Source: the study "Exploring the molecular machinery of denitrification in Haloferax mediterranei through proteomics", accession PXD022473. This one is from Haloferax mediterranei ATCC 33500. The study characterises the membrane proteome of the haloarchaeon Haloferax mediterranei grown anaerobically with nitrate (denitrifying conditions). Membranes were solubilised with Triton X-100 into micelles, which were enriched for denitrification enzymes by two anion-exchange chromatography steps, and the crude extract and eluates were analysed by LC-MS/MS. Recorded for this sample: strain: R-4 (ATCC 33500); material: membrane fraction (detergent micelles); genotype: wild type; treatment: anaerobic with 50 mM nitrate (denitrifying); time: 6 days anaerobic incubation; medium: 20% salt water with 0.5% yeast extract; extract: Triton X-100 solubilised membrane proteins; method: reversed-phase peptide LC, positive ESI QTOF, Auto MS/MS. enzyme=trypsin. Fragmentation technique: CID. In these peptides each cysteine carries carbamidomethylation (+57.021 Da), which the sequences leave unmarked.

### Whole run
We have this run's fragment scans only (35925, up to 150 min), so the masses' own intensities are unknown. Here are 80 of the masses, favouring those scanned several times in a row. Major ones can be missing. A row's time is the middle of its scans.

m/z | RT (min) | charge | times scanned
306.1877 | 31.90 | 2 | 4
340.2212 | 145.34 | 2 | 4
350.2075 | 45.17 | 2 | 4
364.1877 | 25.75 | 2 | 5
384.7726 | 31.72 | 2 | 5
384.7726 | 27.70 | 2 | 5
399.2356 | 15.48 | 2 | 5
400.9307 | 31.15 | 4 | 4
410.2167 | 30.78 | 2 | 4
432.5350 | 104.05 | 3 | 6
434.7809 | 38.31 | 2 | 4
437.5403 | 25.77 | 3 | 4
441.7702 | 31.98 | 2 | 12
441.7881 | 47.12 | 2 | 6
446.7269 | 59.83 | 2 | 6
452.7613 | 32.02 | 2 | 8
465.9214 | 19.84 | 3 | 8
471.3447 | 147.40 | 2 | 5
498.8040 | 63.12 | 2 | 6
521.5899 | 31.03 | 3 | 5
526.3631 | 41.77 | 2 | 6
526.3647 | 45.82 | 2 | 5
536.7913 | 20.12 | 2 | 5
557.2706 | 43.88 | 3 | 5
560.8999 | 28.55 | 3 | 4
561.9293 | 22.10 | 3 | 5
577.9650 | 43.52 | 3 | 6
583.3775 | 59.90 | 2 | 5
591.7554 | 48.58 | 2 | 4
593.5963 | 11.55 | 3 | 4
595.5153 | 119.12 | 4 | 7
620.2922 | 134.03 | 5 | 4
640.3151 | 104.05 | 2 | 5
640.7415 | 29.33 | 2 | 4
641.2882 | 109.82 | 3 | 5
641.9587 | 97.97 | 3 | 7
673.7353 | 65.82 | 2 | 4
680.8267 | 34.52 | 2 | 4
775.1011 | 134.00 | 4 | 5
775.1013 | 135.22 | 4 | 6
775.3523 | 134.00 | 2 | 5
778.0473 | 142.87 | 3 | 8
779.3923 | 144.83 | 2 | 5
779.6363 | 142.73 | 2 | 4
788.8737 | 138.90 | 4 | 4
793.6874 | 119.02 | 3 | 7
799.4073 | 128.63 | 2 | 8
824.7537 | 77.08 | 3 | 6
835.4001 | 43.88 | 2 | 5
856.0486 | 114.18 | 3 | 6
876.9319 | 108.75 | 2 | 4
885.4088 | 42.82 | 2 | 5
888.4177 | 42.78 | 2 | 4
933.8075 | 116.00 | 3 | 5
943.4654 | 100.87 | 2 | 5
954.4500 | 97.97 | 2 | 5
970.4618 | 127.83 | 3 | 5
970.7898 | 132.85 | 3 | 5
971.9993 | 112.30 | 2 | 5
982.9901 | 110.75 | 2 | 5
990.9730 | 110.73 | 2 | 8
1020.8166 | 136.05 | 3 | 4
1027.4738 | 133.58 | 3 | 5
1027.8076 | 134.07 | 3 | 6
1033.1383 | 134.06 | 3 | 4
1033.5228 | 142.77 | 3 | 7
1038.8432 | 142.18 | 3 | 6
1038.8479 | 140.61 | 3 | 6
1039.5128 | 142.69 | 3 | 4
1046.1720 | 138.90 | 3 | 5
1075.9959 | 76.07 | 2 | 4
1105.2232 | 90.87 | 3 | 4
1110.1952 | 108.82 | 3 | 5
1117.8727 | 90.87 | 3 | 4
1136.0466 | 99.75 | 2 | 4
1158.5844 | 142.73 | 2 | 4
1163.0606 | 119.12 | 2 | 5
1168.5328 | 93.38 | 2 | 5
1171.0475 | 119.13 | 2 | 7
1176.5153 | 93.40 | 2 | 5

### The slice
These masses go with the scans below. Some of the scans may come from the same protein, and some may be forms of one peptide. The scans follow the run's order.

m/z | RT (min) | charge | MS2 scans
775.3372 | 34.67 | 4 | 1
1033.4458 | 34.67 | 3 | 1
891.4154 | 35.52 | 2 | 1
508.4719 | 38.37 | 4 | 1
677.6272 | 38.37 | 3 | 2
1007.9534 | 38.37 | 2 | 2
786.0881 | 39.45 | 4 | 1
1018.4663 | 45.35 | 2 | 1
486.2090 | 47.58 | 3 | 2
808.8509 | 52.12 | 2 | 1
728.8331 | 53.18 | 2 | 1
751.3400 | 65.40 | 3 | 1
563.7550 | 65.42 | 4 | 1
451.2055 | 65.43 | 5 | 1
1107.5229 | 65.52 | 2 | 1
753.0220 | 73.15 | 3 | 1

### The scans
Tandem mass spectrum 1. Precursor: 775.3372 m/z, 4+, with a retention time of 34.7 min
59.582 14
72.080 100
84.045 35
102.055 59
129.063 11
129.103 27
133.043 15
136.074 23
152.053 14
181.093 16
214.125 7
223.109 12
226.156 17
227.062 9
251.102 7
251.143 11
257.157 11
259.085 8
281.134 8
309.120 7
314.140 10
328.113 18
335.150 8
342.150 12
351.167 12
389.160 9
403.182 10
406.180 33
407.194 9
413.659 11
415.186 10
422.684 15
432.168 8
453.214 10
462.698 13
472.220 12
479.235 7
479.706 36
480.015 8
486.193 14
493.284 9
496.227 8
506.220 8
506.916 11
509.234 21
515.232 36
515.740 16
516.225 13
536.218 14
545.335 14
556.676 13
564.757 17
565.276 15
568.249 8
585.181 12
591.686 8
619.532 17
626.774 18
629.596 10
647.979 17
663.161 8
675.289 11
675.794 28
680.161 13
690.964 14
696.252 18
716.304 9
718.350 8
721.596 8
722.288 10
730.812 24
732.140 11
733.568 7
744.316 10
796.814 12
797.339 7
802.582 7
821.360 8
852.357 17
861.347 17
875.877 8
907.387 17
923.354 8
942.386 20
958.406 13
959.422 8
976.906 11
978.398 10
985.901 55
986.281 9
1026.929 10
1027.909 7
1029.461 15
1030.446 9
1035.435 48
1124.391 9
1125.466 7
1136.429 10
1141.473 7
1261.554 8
Leading candidate: NPDSLSSQEAVSYQDQPKDGQQCSNCR
Probability: 0.90
Other candidates: -
Fragment ions:
imm V 72.080
imm E 102.055
y(16)++ 985.901
y(17)++ 1035.435
imm E-H2O 84.045
imm Y 136.074
b(5)-H2O 509.234
y(15)++ 942.386
y(5) 696.252
imm C(cam) 133.043
y(4) 536.218
b(9) 958.406
y(16)-H2O++ 976.906
y(11)++ 675.289
y(17)-NH3++ 1026.929
int. DSLS 403.182
y(2) 335.150
y(3)-NH3 432.168
b(3)-H2O 309.120

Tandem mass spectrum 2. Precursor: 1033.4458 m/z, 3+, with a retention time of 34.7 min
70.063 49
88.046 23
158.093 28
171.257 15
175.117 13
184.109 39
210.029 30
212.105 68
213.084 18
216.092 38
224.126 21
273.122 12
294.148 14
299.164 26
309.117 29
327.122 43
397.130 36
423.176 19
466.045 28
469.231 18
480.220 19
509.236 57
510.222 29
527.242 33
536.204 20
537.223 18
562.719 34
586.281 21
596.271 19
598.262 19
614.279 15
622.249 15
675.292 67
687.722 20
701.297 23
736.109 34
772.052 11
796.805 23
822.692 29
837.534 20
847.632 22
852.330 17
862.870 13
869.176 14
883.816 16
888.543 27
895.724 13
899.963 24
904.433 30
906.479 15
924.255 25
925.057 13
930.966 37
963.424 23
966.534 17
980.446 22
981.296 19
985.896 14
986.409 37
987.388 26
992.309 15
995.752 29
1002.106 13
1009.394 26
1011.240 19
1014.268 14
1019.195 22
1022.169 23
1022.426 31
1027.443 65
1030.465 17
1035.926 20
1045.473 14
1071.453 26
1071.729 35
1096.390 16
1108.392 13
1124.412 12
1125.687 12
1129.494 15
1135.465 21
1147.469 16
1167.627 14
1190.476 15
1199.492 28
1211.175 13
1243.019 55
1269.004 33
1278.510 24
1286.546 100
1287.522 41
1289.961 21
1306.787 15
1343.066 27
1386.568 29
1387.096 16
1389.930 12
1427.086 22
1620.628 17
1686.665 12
Leading candidate: NPDSLSSQEAVSYQDQPKDGQQCSNCR
Probability: 0.90
Other candidates: -
Fragment ions:
y(22)++ 1286.546
b(2) 212.105
y(11)++ 675.292
precursor-H2O+++ 1027.443
b(5)-H2O 509.236
y(21)++ 1243.019
imm P 70.063
b(3) 327.122
a(2) 184.109
b(4)-NH3 397.130
y(9)++ 562.719
b(5) 527.242
y(24)++ 1386.568
b(3)-H2O 309.117
b(5)-NH3 510.222
y(20)++ 1199.492
y(1)-NH3 158.093
y(23)++ 1343.066
y(8) 1009.394
b(7) 701.297
y(19)++ 1135.465
a(6) 586.281
b(6)-H2O 596.271
y(14)-NH3++ 852.330
b(6) 614.279
y(20)-H2O++ 1190.476
b(21)-NH3++ 1129.494
y(16)++ 985.896
b(19)++ 1045.473
y(1) 175.117
y(9) 1124.412

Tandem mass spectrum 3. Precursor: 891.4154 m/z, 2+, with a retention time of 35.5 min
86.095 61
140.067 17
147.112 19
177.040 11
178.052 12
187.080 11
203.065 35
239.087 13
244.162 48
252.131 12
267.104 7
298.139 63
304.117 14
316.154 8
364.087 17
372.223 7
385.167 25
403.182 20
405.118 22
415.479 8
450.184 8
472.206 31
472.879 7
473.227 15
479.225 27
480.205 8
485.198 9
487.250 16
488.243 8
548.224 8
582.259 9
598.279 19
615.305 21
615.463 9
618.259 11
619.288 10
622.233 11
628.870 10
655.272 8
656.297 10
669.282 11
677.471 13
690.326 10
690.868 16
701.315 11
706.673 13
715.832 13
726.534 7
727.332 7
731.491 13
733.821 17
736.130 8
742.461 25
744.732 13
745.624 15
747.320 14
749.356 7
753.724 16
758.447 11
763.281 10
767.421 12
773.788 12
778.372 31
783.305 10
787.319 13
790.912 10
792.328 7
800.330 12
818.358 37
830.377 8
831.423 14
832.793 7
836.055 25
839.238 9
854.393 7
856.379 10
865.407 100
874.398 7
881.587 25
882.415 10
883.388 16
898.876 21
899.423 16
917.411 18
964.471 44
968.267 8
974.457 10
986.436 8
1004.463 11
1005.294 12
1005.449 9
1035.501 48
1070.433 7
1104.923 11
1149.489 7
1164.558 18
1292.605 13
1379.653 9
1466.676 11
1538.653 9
Leading candidate: DSLSSQEAVSYQDQPK
Probability: 0.99
Other candidates: -
Fragment ions:
y(7) 865.407
b(3)-H2O 298.139
imm L/I 86.095
y(9) 1035.501
y(2) 244.162
y(8) 964.471
b(8) 818.358
b(2) 203.065
y(6) 778.372
b(5)-H2O 472.206
b(4)-H2O 385.167
y(5) 615.305
b(4) 403.182
y(5)-NH3 598.279
y(1) 147.112
b(9) 917.411
y(10) 1164.558
y(4) 487.250
b(9)-H2O 899.423
b(7) 747.320
y(11) 1292.605
b(8)-H2O 800.330
b(10) 1004.463
y(13) 1466.676
precursor-H2O++ 882.415
y(12)++ 690.326
y(12) 1379.653
b(14) 1538.653
b(10)-H2O 986.436
b(3) 316.154
y(3) 372.223
b(11)-H2O 1149.489

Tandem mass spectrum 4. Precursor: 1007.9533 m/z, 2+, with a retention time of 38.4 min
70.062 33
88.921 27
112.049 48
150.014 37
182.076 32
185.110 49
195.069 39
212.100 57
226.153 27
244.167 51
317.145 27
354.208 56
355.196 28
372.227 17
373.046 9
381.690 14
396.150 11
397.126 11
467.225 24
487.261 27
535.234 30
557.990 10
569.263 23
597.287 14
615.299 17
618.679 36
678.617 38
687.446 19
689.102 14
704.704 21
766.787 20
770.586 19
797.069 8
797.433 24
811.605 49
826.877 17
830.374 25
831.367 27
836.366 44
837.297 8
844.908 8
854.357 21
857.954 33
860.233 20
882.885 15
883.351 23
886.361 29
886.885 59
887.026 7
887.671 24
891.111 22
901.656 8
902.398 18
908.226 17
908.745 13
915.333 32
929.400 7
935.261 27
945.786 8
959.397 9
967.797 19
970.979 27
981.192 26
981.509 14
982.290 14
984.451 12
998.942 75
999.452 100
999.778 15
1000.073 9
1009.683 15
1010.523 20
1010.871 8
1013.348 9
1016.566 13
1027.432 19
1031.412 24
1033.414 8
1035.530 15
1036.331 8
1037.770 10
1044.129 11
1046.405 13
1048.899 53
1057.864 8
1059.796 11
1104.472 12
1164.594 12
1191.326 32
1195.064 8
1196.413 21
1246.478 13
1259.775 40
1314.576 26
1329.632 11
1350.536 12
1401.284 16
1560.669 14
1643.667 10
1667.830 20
Leading candidate: NPDSLSSQEAVSYQDQPK with a sodium ion in place of a proton (+21.982 Da) (unlocalised)
Probability: 0.40
Other candidates: -
Fragment ions:
precursor-NH3++ 999.452
precursor-H2O++ 998.942
b(2) 212.100
y(3)-H2O 354.208
y(2) 244.167
y(15)-NH3++ 836.366
imm P 70.062
y(3)-NH3 355.196
y(4) 487.261
y(2)-H2O 226.153
y(11) 1314.576
y(16)++ 902.398
y(3) 372.227
y(5) 615.299
y(9) 1035.530
y(5)-H2O 597.287
b(4)-H2O 396.150
b(4)-NH3 397.126
b(15) 1643.667
b(10)-H2O 1033.414

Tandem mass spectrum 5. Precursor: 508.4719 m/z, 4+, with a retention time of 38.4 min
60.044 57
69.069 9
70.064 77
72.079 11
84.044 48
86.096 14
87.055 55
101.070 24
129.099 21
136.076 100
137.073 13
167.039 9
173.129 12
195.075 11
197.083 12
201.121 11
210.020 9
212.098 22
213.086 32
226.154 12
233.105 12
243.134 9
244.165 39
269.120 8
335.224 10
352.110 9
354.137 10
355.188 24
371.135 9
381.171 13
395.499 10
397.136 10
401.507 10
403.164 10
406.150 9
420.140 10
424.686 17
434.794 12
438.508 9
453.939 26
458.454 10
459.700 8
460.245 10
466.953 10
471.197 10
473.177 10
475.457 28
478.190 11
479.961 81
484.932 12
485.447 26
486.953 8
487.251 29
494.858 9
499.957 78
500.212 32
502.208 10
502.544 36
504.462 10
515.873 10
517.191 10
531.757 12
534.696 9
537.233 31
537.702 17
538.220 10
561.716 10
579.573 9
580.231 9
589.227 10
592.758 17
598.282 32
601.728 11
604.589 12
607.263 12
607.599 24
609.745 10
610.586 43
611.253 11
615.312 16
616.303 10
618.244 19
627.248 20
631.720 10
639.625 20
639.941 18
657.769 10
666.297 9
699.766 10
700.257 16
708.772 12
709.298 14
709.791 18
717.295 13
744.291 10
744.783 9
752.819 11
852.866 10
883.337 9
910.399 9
Leading candidate: NPDSLSSQEAVSYQDQPK and a calcium ion in place of two protons (+37.947 Da), position not fixed by the fragments
Probability: 0.40
Other candidates: -
Fragment ions:
imm Y 136.076
y(17)++++ 479.961
imm P 70.064
imm S 60.044
a(1) 87.055
imm Q-NH3 84.044
y(2) 244.165
y(5)-NH3 598.282
y(4) 487.251
imm Q 101.070
y(10)-H2O++ 592.758
y(7)-NH3++ 424.686
y(5) 615.312
imm L/I 86.096
y(12)++ 709.298
y(6)-NH3++ 381.171
y(2)-H2O 226.154
y(13)++ 752.819
b(2)-NH3 195.075
imm V 72.079
y(15)++ 852.866
y(13)-NH3++ 744.291
b(4)-NH3 397.136
y(16)++ 910.399

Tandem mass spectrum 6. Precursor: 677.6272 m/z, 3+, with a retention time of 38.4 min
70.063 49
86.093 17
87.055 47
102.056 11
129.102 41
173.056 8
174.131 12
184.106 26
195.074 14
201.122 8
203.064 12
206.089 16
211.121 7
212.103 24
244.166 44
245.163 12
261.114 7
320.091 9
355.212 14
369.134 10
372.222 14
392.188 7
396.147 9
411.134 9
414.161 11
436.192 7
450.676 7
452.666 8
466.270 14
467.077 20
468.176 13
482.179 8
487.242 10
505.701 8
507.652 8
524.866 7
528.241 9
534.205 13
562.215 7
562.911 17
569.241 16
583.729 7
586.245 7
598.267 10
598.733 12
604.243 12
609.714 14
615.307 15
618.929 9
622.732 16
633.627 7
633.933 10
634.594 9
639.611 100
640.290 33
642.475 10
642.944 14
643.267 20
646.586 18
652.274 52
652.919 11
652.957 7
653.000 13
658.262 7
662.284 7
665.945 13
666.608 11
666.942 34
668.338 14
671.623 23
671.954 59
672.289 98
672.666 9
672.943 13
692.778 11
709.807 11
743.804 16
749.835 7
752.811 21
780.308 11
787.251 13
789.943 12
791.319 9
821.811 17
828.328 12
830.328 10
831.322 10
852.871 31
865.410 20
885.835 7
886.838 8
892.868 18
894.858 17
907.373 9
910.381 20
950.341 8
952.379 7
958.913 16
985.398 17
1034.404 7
Relative to scan 3, this peptide measures about 249.04 Da heavier. Shared peaks include that scan's y(2), y(3), y(5) and y(7).
Leading candidate: NPDSLSSQEAVSYQDQPK and a calcium ion in place of two protons (+37.947 Da), position not fixed by the fragments
Probability: 0.90
Other candidates: -
Fragment ions:
y(17)+++ 639.611
precursor-NH3+++ 13C 672.289
precursor-NH3+++ 671.954
imm P 70.063
a(1) 87.055
y(2) 244.166
y(1)-H2O 129.102
y(15)++ 852.871
a(2) 184.106
b(2) 212.103
precursor-H2O+++ 671.623
y(13)++ 752.811
y(7) 865.410
y(16)++ 910.381
y(17)++ 958.913
y(13)-H2O++ 743.804
y(5) 615.307
y(3) 372.222
b(2)-NH3 195.074
b(4) 414.161
b(4)-H2O 396.147

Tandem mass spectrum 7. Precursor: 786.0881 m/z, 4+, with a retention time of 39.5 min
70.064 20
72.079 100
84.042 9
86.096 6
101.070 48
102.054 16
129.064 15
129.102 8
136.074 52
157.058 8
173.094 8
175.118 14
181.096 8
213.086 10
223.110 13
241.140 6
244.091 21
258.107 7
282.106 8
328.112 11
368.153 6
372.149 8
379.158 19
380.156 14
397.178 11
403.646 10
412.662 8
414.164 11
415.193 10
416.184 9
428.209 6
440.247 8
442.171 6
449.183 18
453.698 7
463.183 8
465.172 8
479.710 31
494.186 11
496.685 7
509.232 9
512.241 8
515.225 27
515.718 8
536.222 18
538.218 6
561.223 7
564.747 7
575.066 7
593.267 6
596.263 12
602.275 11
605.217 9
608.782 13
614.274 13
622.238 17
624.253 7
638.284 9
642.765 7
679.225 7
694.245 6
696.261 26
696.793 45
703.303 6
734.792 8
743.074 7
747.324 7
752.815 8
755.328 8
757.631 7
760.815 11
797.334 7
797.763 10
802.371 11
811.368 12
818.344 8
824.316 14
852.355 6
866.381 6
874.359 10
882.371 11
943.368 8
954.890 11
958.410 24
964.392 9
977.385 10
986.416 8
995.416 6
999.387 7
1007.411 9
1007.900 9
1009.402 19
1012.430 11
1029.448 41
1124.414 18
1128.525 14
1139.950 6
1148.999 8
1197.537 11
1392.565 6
Relative to scan 1, this peptide measures about 43.00 Da heavier. Shared peaks include that scan's b(9), y(4) and y(5). Moved by the same mass, divided by the ion's charge: scan 1's y(11)++ to 696.793, y(16)++ to 1007.411.
Leading candidate: NPDSLSSQEAVSYQDQPK(carb)DGQQCSNCR
Probability: 0.90
Other candidates: -
Fragment ions:
imm V 72.079
imm Y 136.074
imm Q 101.070
y(11)++ 696.793
b(10) 1029.448
y(5) 696.261
b(9) 958.410
int. QD 244.091
imm P 70.064
y(8) 1009.402
y(4) 536.222
y(9) 1124.414
y(6) 824.316
b(11) 1128.525
y(1) 175.118
b(6) 614.274
b(8)-H2O 811.368
b(6)-H2O 596.263
y(15)-H2O++ 954.890
y(14)++ 882.371
int. SYQD 494.186
b(12)-H2O 1197.537
b(10)-NH3 1012.430
y(12)++ 760.815
b(4) 414.164
int. PD 213.086
y(16)++ 1007.411
b(5)-H2O 509.232
y(6)++ 412.662
y(13)++ 818.344
y(8)-NH3++ 496.685
int. QE 258.107
y(5)-NH3 679.225
imm L/I 86.096
y(11) 1392.565

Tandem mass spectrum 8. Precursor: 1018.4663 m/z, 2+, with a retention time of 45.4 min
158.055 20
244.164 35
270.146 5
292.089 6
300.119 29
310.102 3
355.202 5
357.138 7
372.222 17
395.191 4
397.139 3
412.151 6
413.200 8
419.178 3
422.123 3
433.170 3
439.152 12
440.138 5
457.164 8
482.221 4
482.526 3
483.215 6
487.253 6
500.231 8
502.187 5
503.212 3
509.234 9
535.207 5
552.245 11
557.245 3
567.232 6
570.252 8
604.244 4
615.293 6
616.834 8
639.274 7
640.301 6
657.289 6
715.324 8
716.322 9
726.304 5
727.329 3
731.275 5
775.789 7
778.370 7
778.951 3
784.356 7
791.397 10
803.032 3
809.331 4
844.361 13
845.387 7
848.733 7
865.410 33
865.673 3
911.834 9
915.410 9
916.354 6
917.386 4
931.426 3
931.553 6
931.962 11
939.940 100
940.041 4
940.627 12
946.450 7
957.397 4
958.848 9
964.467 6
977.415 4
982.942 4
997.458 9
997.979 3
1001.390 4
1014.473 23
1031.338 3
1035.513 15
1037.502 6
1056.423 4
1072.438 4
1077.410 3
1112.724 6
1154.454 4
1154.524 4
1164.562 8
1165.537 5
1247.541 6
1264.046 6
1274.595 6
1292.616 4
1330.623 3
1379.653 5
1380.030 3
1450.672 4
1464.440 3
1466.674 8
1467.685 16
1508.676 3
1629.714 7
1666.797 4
Compared with scan 6, the neutral mass is about 5.06 Da heavier. The peaks in common include that scan's y(2), y(3) and y(7).
Leading candidate: (carb)-NPDSLSSQEAVSYQDQPK
Probability: 0.90
Other candidates: -
Fragment ions:
y(17)++ 939.940
y(2) 244.164
y(7) 865.410
int. PDS 300.119
b(1) 158.055
y(3) 372.222
y(9) 1035.513
b(4)-H2O 439.152
b(5)-H2O 552.245
y(10) 1164.562
int. PDSL 413.200
b(5) 570.252
int. PDSLS 500.231
b(4) 457.164
y(13) 1466.674
b(6)-H2O 639.274
y(6) 778.370
y(8)-H2O 946.450
y(11)-H2O 1274.595
y(4) 487.253
y(8) 964.467
b(6) 657.289
y(12) 1379.653
b(7)-H2O 726.304
b(4)-NH3 440.138
y(3)-NH3 355.202
y(15) 1666.797
b(10) 1072.438
y(11) 1292.616
y(17)-NH3++ 931.426

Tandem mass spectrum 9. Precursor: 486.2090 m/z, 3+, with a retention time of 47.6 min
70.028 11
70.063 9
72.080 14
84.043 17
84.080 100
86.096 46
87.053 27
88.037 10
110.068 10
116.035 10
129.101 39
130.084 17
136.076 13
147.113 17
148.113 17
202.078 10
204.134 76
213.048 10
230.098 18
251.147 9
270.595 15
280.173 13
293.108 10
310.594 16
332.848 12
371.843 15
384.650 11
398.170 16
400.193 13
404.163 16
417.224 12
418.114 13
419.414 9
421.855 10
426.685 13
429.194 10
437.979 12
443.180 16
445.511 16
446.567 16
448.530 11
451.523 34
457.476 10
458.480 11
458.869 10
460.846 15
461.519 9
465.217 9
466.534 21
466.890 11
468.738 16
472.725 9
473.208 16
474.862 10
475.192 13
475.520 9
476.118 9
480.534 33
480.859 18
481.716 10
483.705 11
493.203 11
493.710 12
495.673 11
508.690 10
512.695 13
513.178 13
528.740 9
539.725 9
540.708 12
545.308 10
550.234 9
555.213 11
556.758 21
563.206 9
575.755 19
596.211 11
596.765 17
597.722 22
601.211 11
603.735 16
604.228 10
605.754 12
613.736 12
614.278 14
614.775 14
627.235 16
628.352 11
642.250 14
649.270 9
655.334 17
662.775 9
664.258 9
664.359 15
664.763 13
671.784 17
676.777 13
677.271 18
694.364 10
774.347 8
Leading candidate: NDDGLGACAIVEGK and a calcium ion in place of two protons (+37.947 Da), position not fixed by the fragments
Probability: 0.40
Other candidates: -
Fragment ions:
imm K-NH3 84.080
y(2) 204.134
imm L/I 86.096
y(1)-H2O 129.101
precursor-NH3+++ 480.534
y(11)++ 556.758
y(1) 147.113
y(13)++ 671.784
y(1)-NH3 130.084
imm V 72.080
y(12)-NH3++ 605.754
b(2)-NH3 213.048
y(13)-H2O++ 662.775

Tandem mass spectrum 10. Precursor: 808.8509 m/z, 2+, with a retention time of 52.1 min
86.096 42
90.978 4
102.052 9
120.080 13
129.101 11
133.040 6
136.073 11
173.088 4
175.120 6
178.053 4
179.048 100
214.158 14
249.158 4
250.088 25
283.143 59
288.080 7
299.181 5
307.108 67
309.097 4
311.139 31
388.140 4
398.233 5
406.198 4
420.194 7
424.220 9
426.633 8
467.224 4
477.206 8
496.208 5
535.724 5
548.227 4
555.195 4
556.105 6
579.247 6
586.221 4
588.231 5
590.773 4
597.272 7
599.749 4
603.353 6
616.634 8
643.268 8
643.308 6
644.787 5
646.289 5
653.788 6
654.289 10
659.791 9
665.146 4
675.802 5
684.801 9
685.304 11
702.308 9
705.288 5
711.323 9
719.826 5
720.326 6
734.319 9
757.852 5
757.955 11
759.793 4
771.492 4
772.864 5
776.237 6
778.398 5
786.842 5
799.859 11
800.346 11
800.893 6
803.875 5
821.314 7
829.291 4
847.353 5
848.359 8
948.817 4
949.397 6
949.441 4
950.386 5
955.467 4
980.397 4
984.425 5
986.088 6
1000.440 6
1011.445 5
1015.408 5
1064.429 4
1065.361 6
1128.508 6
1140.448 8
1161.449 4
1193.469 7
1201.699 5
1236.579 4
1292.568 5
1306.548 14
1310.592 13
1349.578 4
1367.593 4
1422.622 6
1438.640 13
Leading candidate: FYIEDKNDDGLGAC
Probability: 0.99
Other candidates: -
Fragment ions:
y(1) 179.048
y(3) 307.108
a(2) 283.143
imm L/I 86.096
b(2) 311.139
y(2) 250.088
y(12) 1306.548
imm F 120.080
b(13) 1438.640
b(11) 1310.592
precursor-NH3++ 800.346
precursor-H2O++ 799.859
y(12)++ 13C 654.289
b(13)-NH3++ 711.323
b(3) 424.220
y(5) 477.206
y(4) 420.194
y(11) 1193.469
int. DDG 288.080
y(8) 821.314
y(12)++ 653.788
b(13)++ 13C 720.326
y(9) 949.397
b(11)-H2O 1292.568
y(12)-H2O++ 644.787
y(11)-H2O++ 588.231
b(13)++ 719.826
b(12)-NH3++ 675.802
y(10) 1064.429
int. YIE 406.198
b(12)-H2O 1349.578
b(12) 1367.593

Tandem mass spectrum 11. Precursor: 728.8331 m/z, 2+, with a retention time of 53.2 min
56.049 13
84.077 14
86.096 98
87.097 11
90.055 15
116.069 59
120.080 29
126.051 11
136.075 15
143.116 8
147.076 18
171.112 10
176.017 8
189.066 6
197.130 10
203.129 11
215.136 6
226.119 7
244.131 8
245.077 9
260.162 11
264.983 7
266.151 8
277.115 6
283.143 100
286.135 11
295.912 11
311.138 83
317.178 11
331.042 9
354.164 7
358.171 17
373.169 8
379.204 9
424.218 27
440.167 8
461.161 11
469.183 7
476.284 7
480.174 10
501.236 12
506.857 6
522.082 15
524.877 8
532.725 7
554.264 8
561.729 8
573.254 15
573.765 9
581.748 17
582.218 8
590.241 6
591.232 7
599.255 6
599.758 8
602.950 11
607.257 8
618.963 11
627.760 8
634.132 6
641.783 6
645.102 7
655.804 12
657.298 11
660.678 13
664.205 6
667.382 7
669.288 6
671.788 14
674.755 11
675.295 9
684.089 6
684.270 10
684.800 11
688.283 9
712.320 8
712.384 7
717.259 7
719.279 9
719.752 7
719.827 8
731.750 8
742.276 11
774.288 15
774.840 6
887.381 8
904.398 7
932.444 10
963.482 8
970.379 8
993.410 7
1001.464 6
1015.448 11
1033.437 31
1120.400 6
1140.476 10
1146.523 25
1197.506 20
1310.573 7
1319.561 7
Against scan 10, this peptide measures about 160.04 Da lighter. Recurring here: that scan's b(2), b(3) and b(11). Moved by the same mass: that scan's y(2) to 90.055 (y(1) here), y(3) to 147.076 (y(2) here), y(4) to 260.162 (y(3) here), y(5) to 317.178 (y(4) here), y(10) to 904.398 (y(9) here).
Leading candidate: FYIEDKNDDGLGA
Probability: 0.99
Other candidates: -
Fragment ions:
a(2) 283.143
imm L/I 86.096
b(2) 311.138
y(10) 1033.437
imm F 120.080
b(3) 424.218
y(11) 1146.523
b(10) 1197.506
y(2) 147.076
int. DKN 358.171
imm Y 136.075
y(1) 90.055
b(11)++ 655.804
y(3) 260.162
y(4) 317.178
b(9) 1140.476
int. GL 171.112
b(12)-H2O++ 675.295
y(11)++ 573.765
int. ED 245.077
b(10)++ 13C 599.758
int. GL-CO 143.116
precursor-H2O++ 719.827
int. DK 244.131
y(9)-NH3 887.381
int. EDK 373.169
b(11) 1310.573
y(9) 904.398
b(10)-H2O++ 590.241
b(10)++ 599.255

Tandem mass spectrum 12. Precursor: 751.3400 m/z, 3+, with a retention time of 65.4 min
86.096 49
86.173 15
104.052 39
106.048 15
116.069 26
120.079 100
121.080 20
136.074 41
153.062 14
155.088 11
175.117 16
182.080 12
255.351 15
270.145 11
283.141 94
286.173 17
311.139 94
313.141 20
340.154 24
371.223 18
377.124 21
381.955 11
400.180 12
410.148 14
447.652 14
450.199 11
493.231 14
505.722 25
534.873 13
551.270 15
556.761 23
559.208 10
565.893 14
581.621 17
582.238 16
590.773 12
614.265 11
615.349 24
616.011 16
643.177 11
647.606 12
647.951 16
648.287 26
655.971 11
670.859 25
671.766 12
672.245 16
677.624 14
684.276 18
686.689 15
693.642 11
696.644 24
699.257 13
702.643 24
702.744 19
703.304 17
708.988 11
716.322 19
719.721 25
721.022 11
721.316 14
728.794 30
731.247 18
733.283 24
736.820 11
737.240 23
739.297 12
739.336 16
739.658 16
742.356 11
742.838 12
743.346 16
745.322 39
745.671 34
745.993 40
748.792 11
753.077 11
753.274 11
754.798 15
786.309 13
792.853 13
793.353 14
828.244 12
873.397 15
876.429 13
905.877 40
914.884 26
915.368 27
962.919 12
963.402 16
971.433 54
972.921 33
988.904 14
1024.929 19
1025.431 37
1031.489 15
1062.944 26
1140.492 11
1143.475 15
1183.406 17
Leading candidate: unknown

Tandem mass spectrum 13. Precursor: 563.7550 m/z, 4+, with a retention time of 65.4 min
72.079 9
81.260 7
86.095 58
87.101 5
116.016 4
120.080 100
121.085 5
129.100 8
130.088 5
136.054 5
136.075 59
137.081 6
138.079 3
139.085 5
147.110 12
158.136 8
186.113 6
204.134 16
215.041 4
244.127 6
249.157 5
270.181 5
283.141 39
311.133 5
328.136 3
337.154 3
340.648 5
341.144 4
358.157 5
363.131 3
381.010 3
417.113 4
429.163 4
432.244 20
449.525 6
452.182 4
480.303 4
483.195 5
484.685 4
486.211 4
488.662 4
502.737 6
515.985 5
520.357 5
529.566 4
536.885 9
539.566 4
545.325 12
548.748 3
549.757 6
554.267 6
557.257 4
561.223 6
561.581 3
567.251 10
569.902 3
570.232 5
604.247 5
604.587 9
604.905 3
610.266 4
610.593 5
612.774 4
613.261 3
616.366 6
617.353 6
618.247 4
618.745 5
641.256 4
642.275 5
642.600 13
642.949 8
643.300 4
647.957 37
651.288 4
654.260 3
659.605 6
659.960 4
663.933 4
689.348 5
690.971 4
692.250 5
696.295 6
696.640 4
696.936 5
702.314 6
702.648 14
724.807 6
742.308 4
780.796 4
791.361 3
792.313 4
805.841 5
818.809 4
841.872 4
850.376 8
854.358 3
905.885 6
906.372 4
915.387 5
Leading candidate: FYIEDKNDDGLGACAIVEGK with a potassium ion in place of a proton (+37.956 Da); the site is not settled
Probability: 0.40
Other candidates: -
Fragment ions:
imm F 120.080
imm Y 136.075
imm L/I 86.095
a(2) 283.141
y(18)+++ 647.957
y(4) 432.244
y(2) 204.134
y(19)+++ 13C 702.648
y(1) 147.110
y(5) 545.325
y(16)+++ 567.251
imm V 72.079
y(16)++ 850.376
y(6) 616.366
y(17)-H2O++ 905.885
y(19)+++ 702.314
y(1)-NH3 130.088
imm F 13C 121.085
y(17)-NH3++ 906.372
y(16)-NH3++ 841.872
b(14)++ 818.809
y(17)+++ 610.266

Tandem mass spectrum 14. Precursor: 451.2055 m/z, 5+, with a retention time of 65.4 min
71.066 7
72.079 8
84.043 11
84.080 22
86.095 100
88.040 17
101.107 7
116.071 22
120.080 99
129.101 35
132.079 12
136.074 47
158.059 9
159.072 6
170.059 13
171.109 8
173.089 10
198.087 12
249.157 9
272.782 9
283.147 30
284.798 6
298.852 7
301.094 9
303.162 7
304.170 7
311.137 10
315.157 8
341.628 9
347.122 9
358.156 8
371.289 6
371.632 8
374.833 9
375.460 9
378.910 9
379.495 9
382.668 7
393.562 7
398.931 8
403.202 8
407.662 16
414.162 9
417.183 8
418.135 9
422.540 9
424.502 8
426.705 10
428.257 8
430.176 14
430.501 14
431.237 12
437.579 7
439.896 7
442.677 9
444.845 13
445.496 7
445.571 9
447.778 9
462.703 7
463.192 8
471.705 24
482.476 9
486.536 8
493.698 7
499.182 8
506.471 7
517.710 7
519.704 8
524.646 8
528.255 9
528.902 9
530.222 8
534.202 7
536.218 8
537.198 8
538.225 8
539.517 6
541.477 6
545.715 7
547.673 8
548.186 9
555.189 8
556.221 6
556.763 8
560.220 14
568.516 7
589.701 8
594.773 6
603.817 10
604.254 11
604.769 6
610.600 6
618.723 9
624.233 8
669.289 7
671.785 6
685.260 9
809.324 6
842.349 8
Leading candidate: unidentified

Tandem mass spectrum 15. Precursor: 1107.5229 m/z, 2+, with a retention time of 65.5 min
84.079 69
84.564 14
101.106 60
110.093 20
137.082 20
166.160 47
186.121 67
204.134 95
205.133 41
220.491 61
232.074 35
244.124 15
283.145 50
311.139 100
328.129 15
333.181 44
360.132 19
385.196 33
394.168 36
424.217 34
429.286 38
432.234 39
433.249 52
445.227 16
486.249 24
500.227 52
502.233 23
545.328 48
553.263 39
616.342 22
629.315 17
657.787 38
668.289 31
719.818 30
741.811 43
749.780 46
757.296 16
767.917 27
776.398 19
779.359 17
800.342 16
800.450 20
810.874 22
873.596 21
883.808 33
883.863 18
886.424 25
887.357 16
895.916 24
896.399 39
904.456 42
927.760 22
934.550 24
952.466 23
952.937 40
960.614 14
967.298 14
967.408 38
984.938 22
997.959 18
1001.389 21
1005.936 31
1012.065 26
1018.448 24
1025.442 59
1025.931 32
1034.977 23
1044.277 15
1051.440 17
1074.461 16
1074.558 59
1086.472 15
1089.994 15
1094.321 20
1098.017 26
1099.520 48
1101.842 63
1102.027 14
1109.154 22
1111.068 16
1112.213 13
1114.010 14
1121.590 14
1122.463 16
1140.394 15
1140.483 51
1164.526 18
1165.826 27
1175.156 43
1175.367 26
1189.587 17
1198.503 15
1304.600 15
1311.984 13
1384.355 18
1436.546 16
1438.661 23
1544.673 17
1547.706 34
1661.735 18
Against scan 10, this peptide measures about 597.34 Da heavier. Recurring here: scan 10's b(2), b(3), b(13) and b(13)++. Shifted by that mass, divided by the ion's charge: that scan's y(1) to 776.398 (y(7) here), y(3) to 904.456 (y(9) here), y(5) to 1074.558 (y(11) here), y(12)++ to 952.466 (y(18)++ here).
Leading candidate: FYIEDKNDDGLGACAIVEGK
Probability: 0.99
Other candidates: -
Fragment ions:
b(2) 311.139
y(2) 204.134
imm K 101.106
b(8) 1025.442
y(11) 1074.558
b(9) 1140.483
a(2) 283.145
y(5) 545.328
y(3) 333.181
y(9) 904.456
b(4) 553.263
b(3) 424.217
b(5) 668.289
b(13)++ 719.818
y(17)++ 895.916
y(18)++ 952.466
b(13) 1438.661
y(7) 776.398
int. GACA 360.132
y(12) 1189.587
b(6)-NH3 779.359
b(9)-H2O 1122.463
y(13) 1304.600

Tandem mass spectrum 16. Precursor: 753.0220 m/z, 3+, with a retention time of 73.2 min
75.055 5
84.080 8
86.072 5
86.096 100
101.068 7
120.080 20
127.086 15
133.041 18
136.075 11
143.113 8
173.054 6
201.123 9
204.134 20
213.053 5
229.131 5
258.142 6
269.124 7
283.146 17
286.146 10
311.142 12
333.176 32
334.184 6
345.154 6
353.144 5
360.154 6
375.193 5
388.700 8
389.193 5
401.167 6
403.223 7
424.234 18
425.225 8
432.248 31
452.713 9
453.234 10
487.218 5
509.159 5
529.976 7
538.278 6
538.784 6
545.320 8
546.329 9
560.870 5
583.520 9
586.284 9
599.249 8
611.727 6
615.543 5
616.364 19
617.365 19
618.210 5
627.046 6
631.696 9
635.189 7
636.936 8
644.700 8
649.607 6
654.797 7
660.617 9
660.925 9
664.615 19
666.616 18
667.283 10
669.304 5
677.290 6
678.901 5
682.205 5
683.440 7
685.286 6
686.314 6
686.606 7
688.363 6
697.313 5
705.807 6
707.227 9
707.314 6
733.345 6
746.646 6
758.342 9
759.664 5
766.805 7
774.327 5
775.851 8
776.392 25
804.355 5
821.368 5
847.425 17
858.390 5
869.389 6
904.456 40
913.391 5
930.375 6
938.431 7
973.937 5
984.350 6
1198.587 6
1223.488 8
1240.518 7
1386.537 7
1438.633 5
Relative to scan 15, this peptide measures about 43.01 Da heavier. Shared peaks include that scan's b(2), y(2), y(3), y(5), y(7) and y(9).
Leading candidate: FYIEDK(carb)NDDGLGACAIVEGK
Probability: 0.80
Other candidates: -
Fragment ions:
imm L/I 86.096
y(9) 904.456
y(3) 333.176
y(4) 432.248
y(7) 776.392
y(2) 204.134
imm F 120.080
y(6) 616.364
imm C(cam) 133.041
a(2) 283.146
y(8) 847.425
b(2) 311.142
imm Y 136.075
y(12)-H2O++ 586.284
b(10)-NH3 1223.488
y(5) 545.320
y(7)++ 388.700
imm K-NH3 84.080
b(10) 1240.518
b(11)++ 677.290
int. DDGL 401.167
int. DG 173.054
b(12)++ 705.807
b(6)-H2O 821.368
b(16)++ 913.391

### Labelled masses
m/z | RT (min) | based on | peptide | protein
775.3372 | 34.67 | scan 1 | NPDSLSSQEAVSYQDQPKDGQQCSNCR | High potential iron-sulfur proteins family profile domain-containing protein (I3RAZ0)
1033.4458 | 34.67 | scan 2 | NPDSLSSQEAVSYQDQPKDGQQCSNCR | High potential iron-sulfur proteins family profile domain-containing protein (I3RAZ0)
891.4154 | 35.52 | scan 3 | DSLSSQEAVSYQDQPK | High potential iron-sulfur proteins family profile domain-containing protein (I3RAZ0)
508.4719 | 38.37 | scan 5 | NPDSLSSQEAVSYQDQPK, carrying a calcium ion in place of two protons (+37.947 Da) at an undetermined site (only a guess) | High potential iron-sulfur proteins family profile domain-containing protein (I3RAZ0), if the peptide is right
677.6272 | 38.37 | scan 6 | NPDSLSSQEAVSYQDQPK plus a calcium ion in place of two protons (+37.947 Da), site not determined | High potential iron-sulfur proteins family profile domain-containing protein (I3RAZ0)
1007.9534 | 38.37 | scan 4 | NPDSLSSQEAVSYQDQPK plus a sodium ion in place of a proton (+21.982 Da), site not determined (only a guess) | High potential iron-sulfur proteins family profile domain-containing protein (I3RAZ0), if the peptide is right
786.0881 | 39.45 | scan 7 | NPDSLSSQEAVSYQDQPK(carb)DGQQCSNCR | High potential iron-sulfur proteins family profile domain-containing protein (I3RAZ0)
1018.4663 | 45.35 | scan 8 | (carb)-NPDSLSSQEAVSYQDQPK | High potential iron-sulfur proteins family profile domain-containing protein (I3RAZ0)
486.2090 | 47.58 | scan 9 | NDDGLGACAIVEGK + a calcium ion in place of two protons (+37.947 Da) (site open) (only a guess) | High potential iron-sulfur proteins family profile domain-containing protein (I3RAZ0), if the peptide is right
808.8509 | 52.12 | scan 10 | FYIEDKNDDGLGAC | High potential iron-sulfur proteins family profile domain-containing protein (I3RAZ0)
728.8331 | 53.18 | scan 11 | FYIEDKNDDGLGA | High potential iron-sulfur proteins family profile domain-containing protein (I3RAZ0)
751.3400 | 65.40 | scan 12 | unlabelled | -
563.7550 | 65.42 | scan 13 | FYIEDKNDDGLGACAIVEGK + a potassium ion in place of a proton (+37.956 Da) (site open) (only a guess) | High potential iron-sulfur proteins family profile domain-containing protein (I3RAZ0), if the peptide is right
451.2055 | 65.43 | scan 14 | unlabelled | -
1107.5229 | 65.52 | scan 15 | FYIEDKNDDGLGACAIVEGK | High potential iron-sulfur proteins family profile domain-containing protein (I3RAZ0)
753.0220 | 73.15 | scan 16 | FYIEDK(carb)NDDGLGACAIVEGK (uncertain) | High potential iron-sulfur proteins family profile domain-containing protein (I3RAZ0), if the peptide is right

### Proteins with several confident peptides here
- Scans 1, 2, 3, 6, 7, 8, 10, 11 and 15: 6 peptides of High potential iron-sulfur proteins family profile domain-containing protein (HFX_6278, I3RAZ0). These scans cover residues 66-112 of its 127 residues. Scans 4, 5, 9, 13 and 16 may belong here too.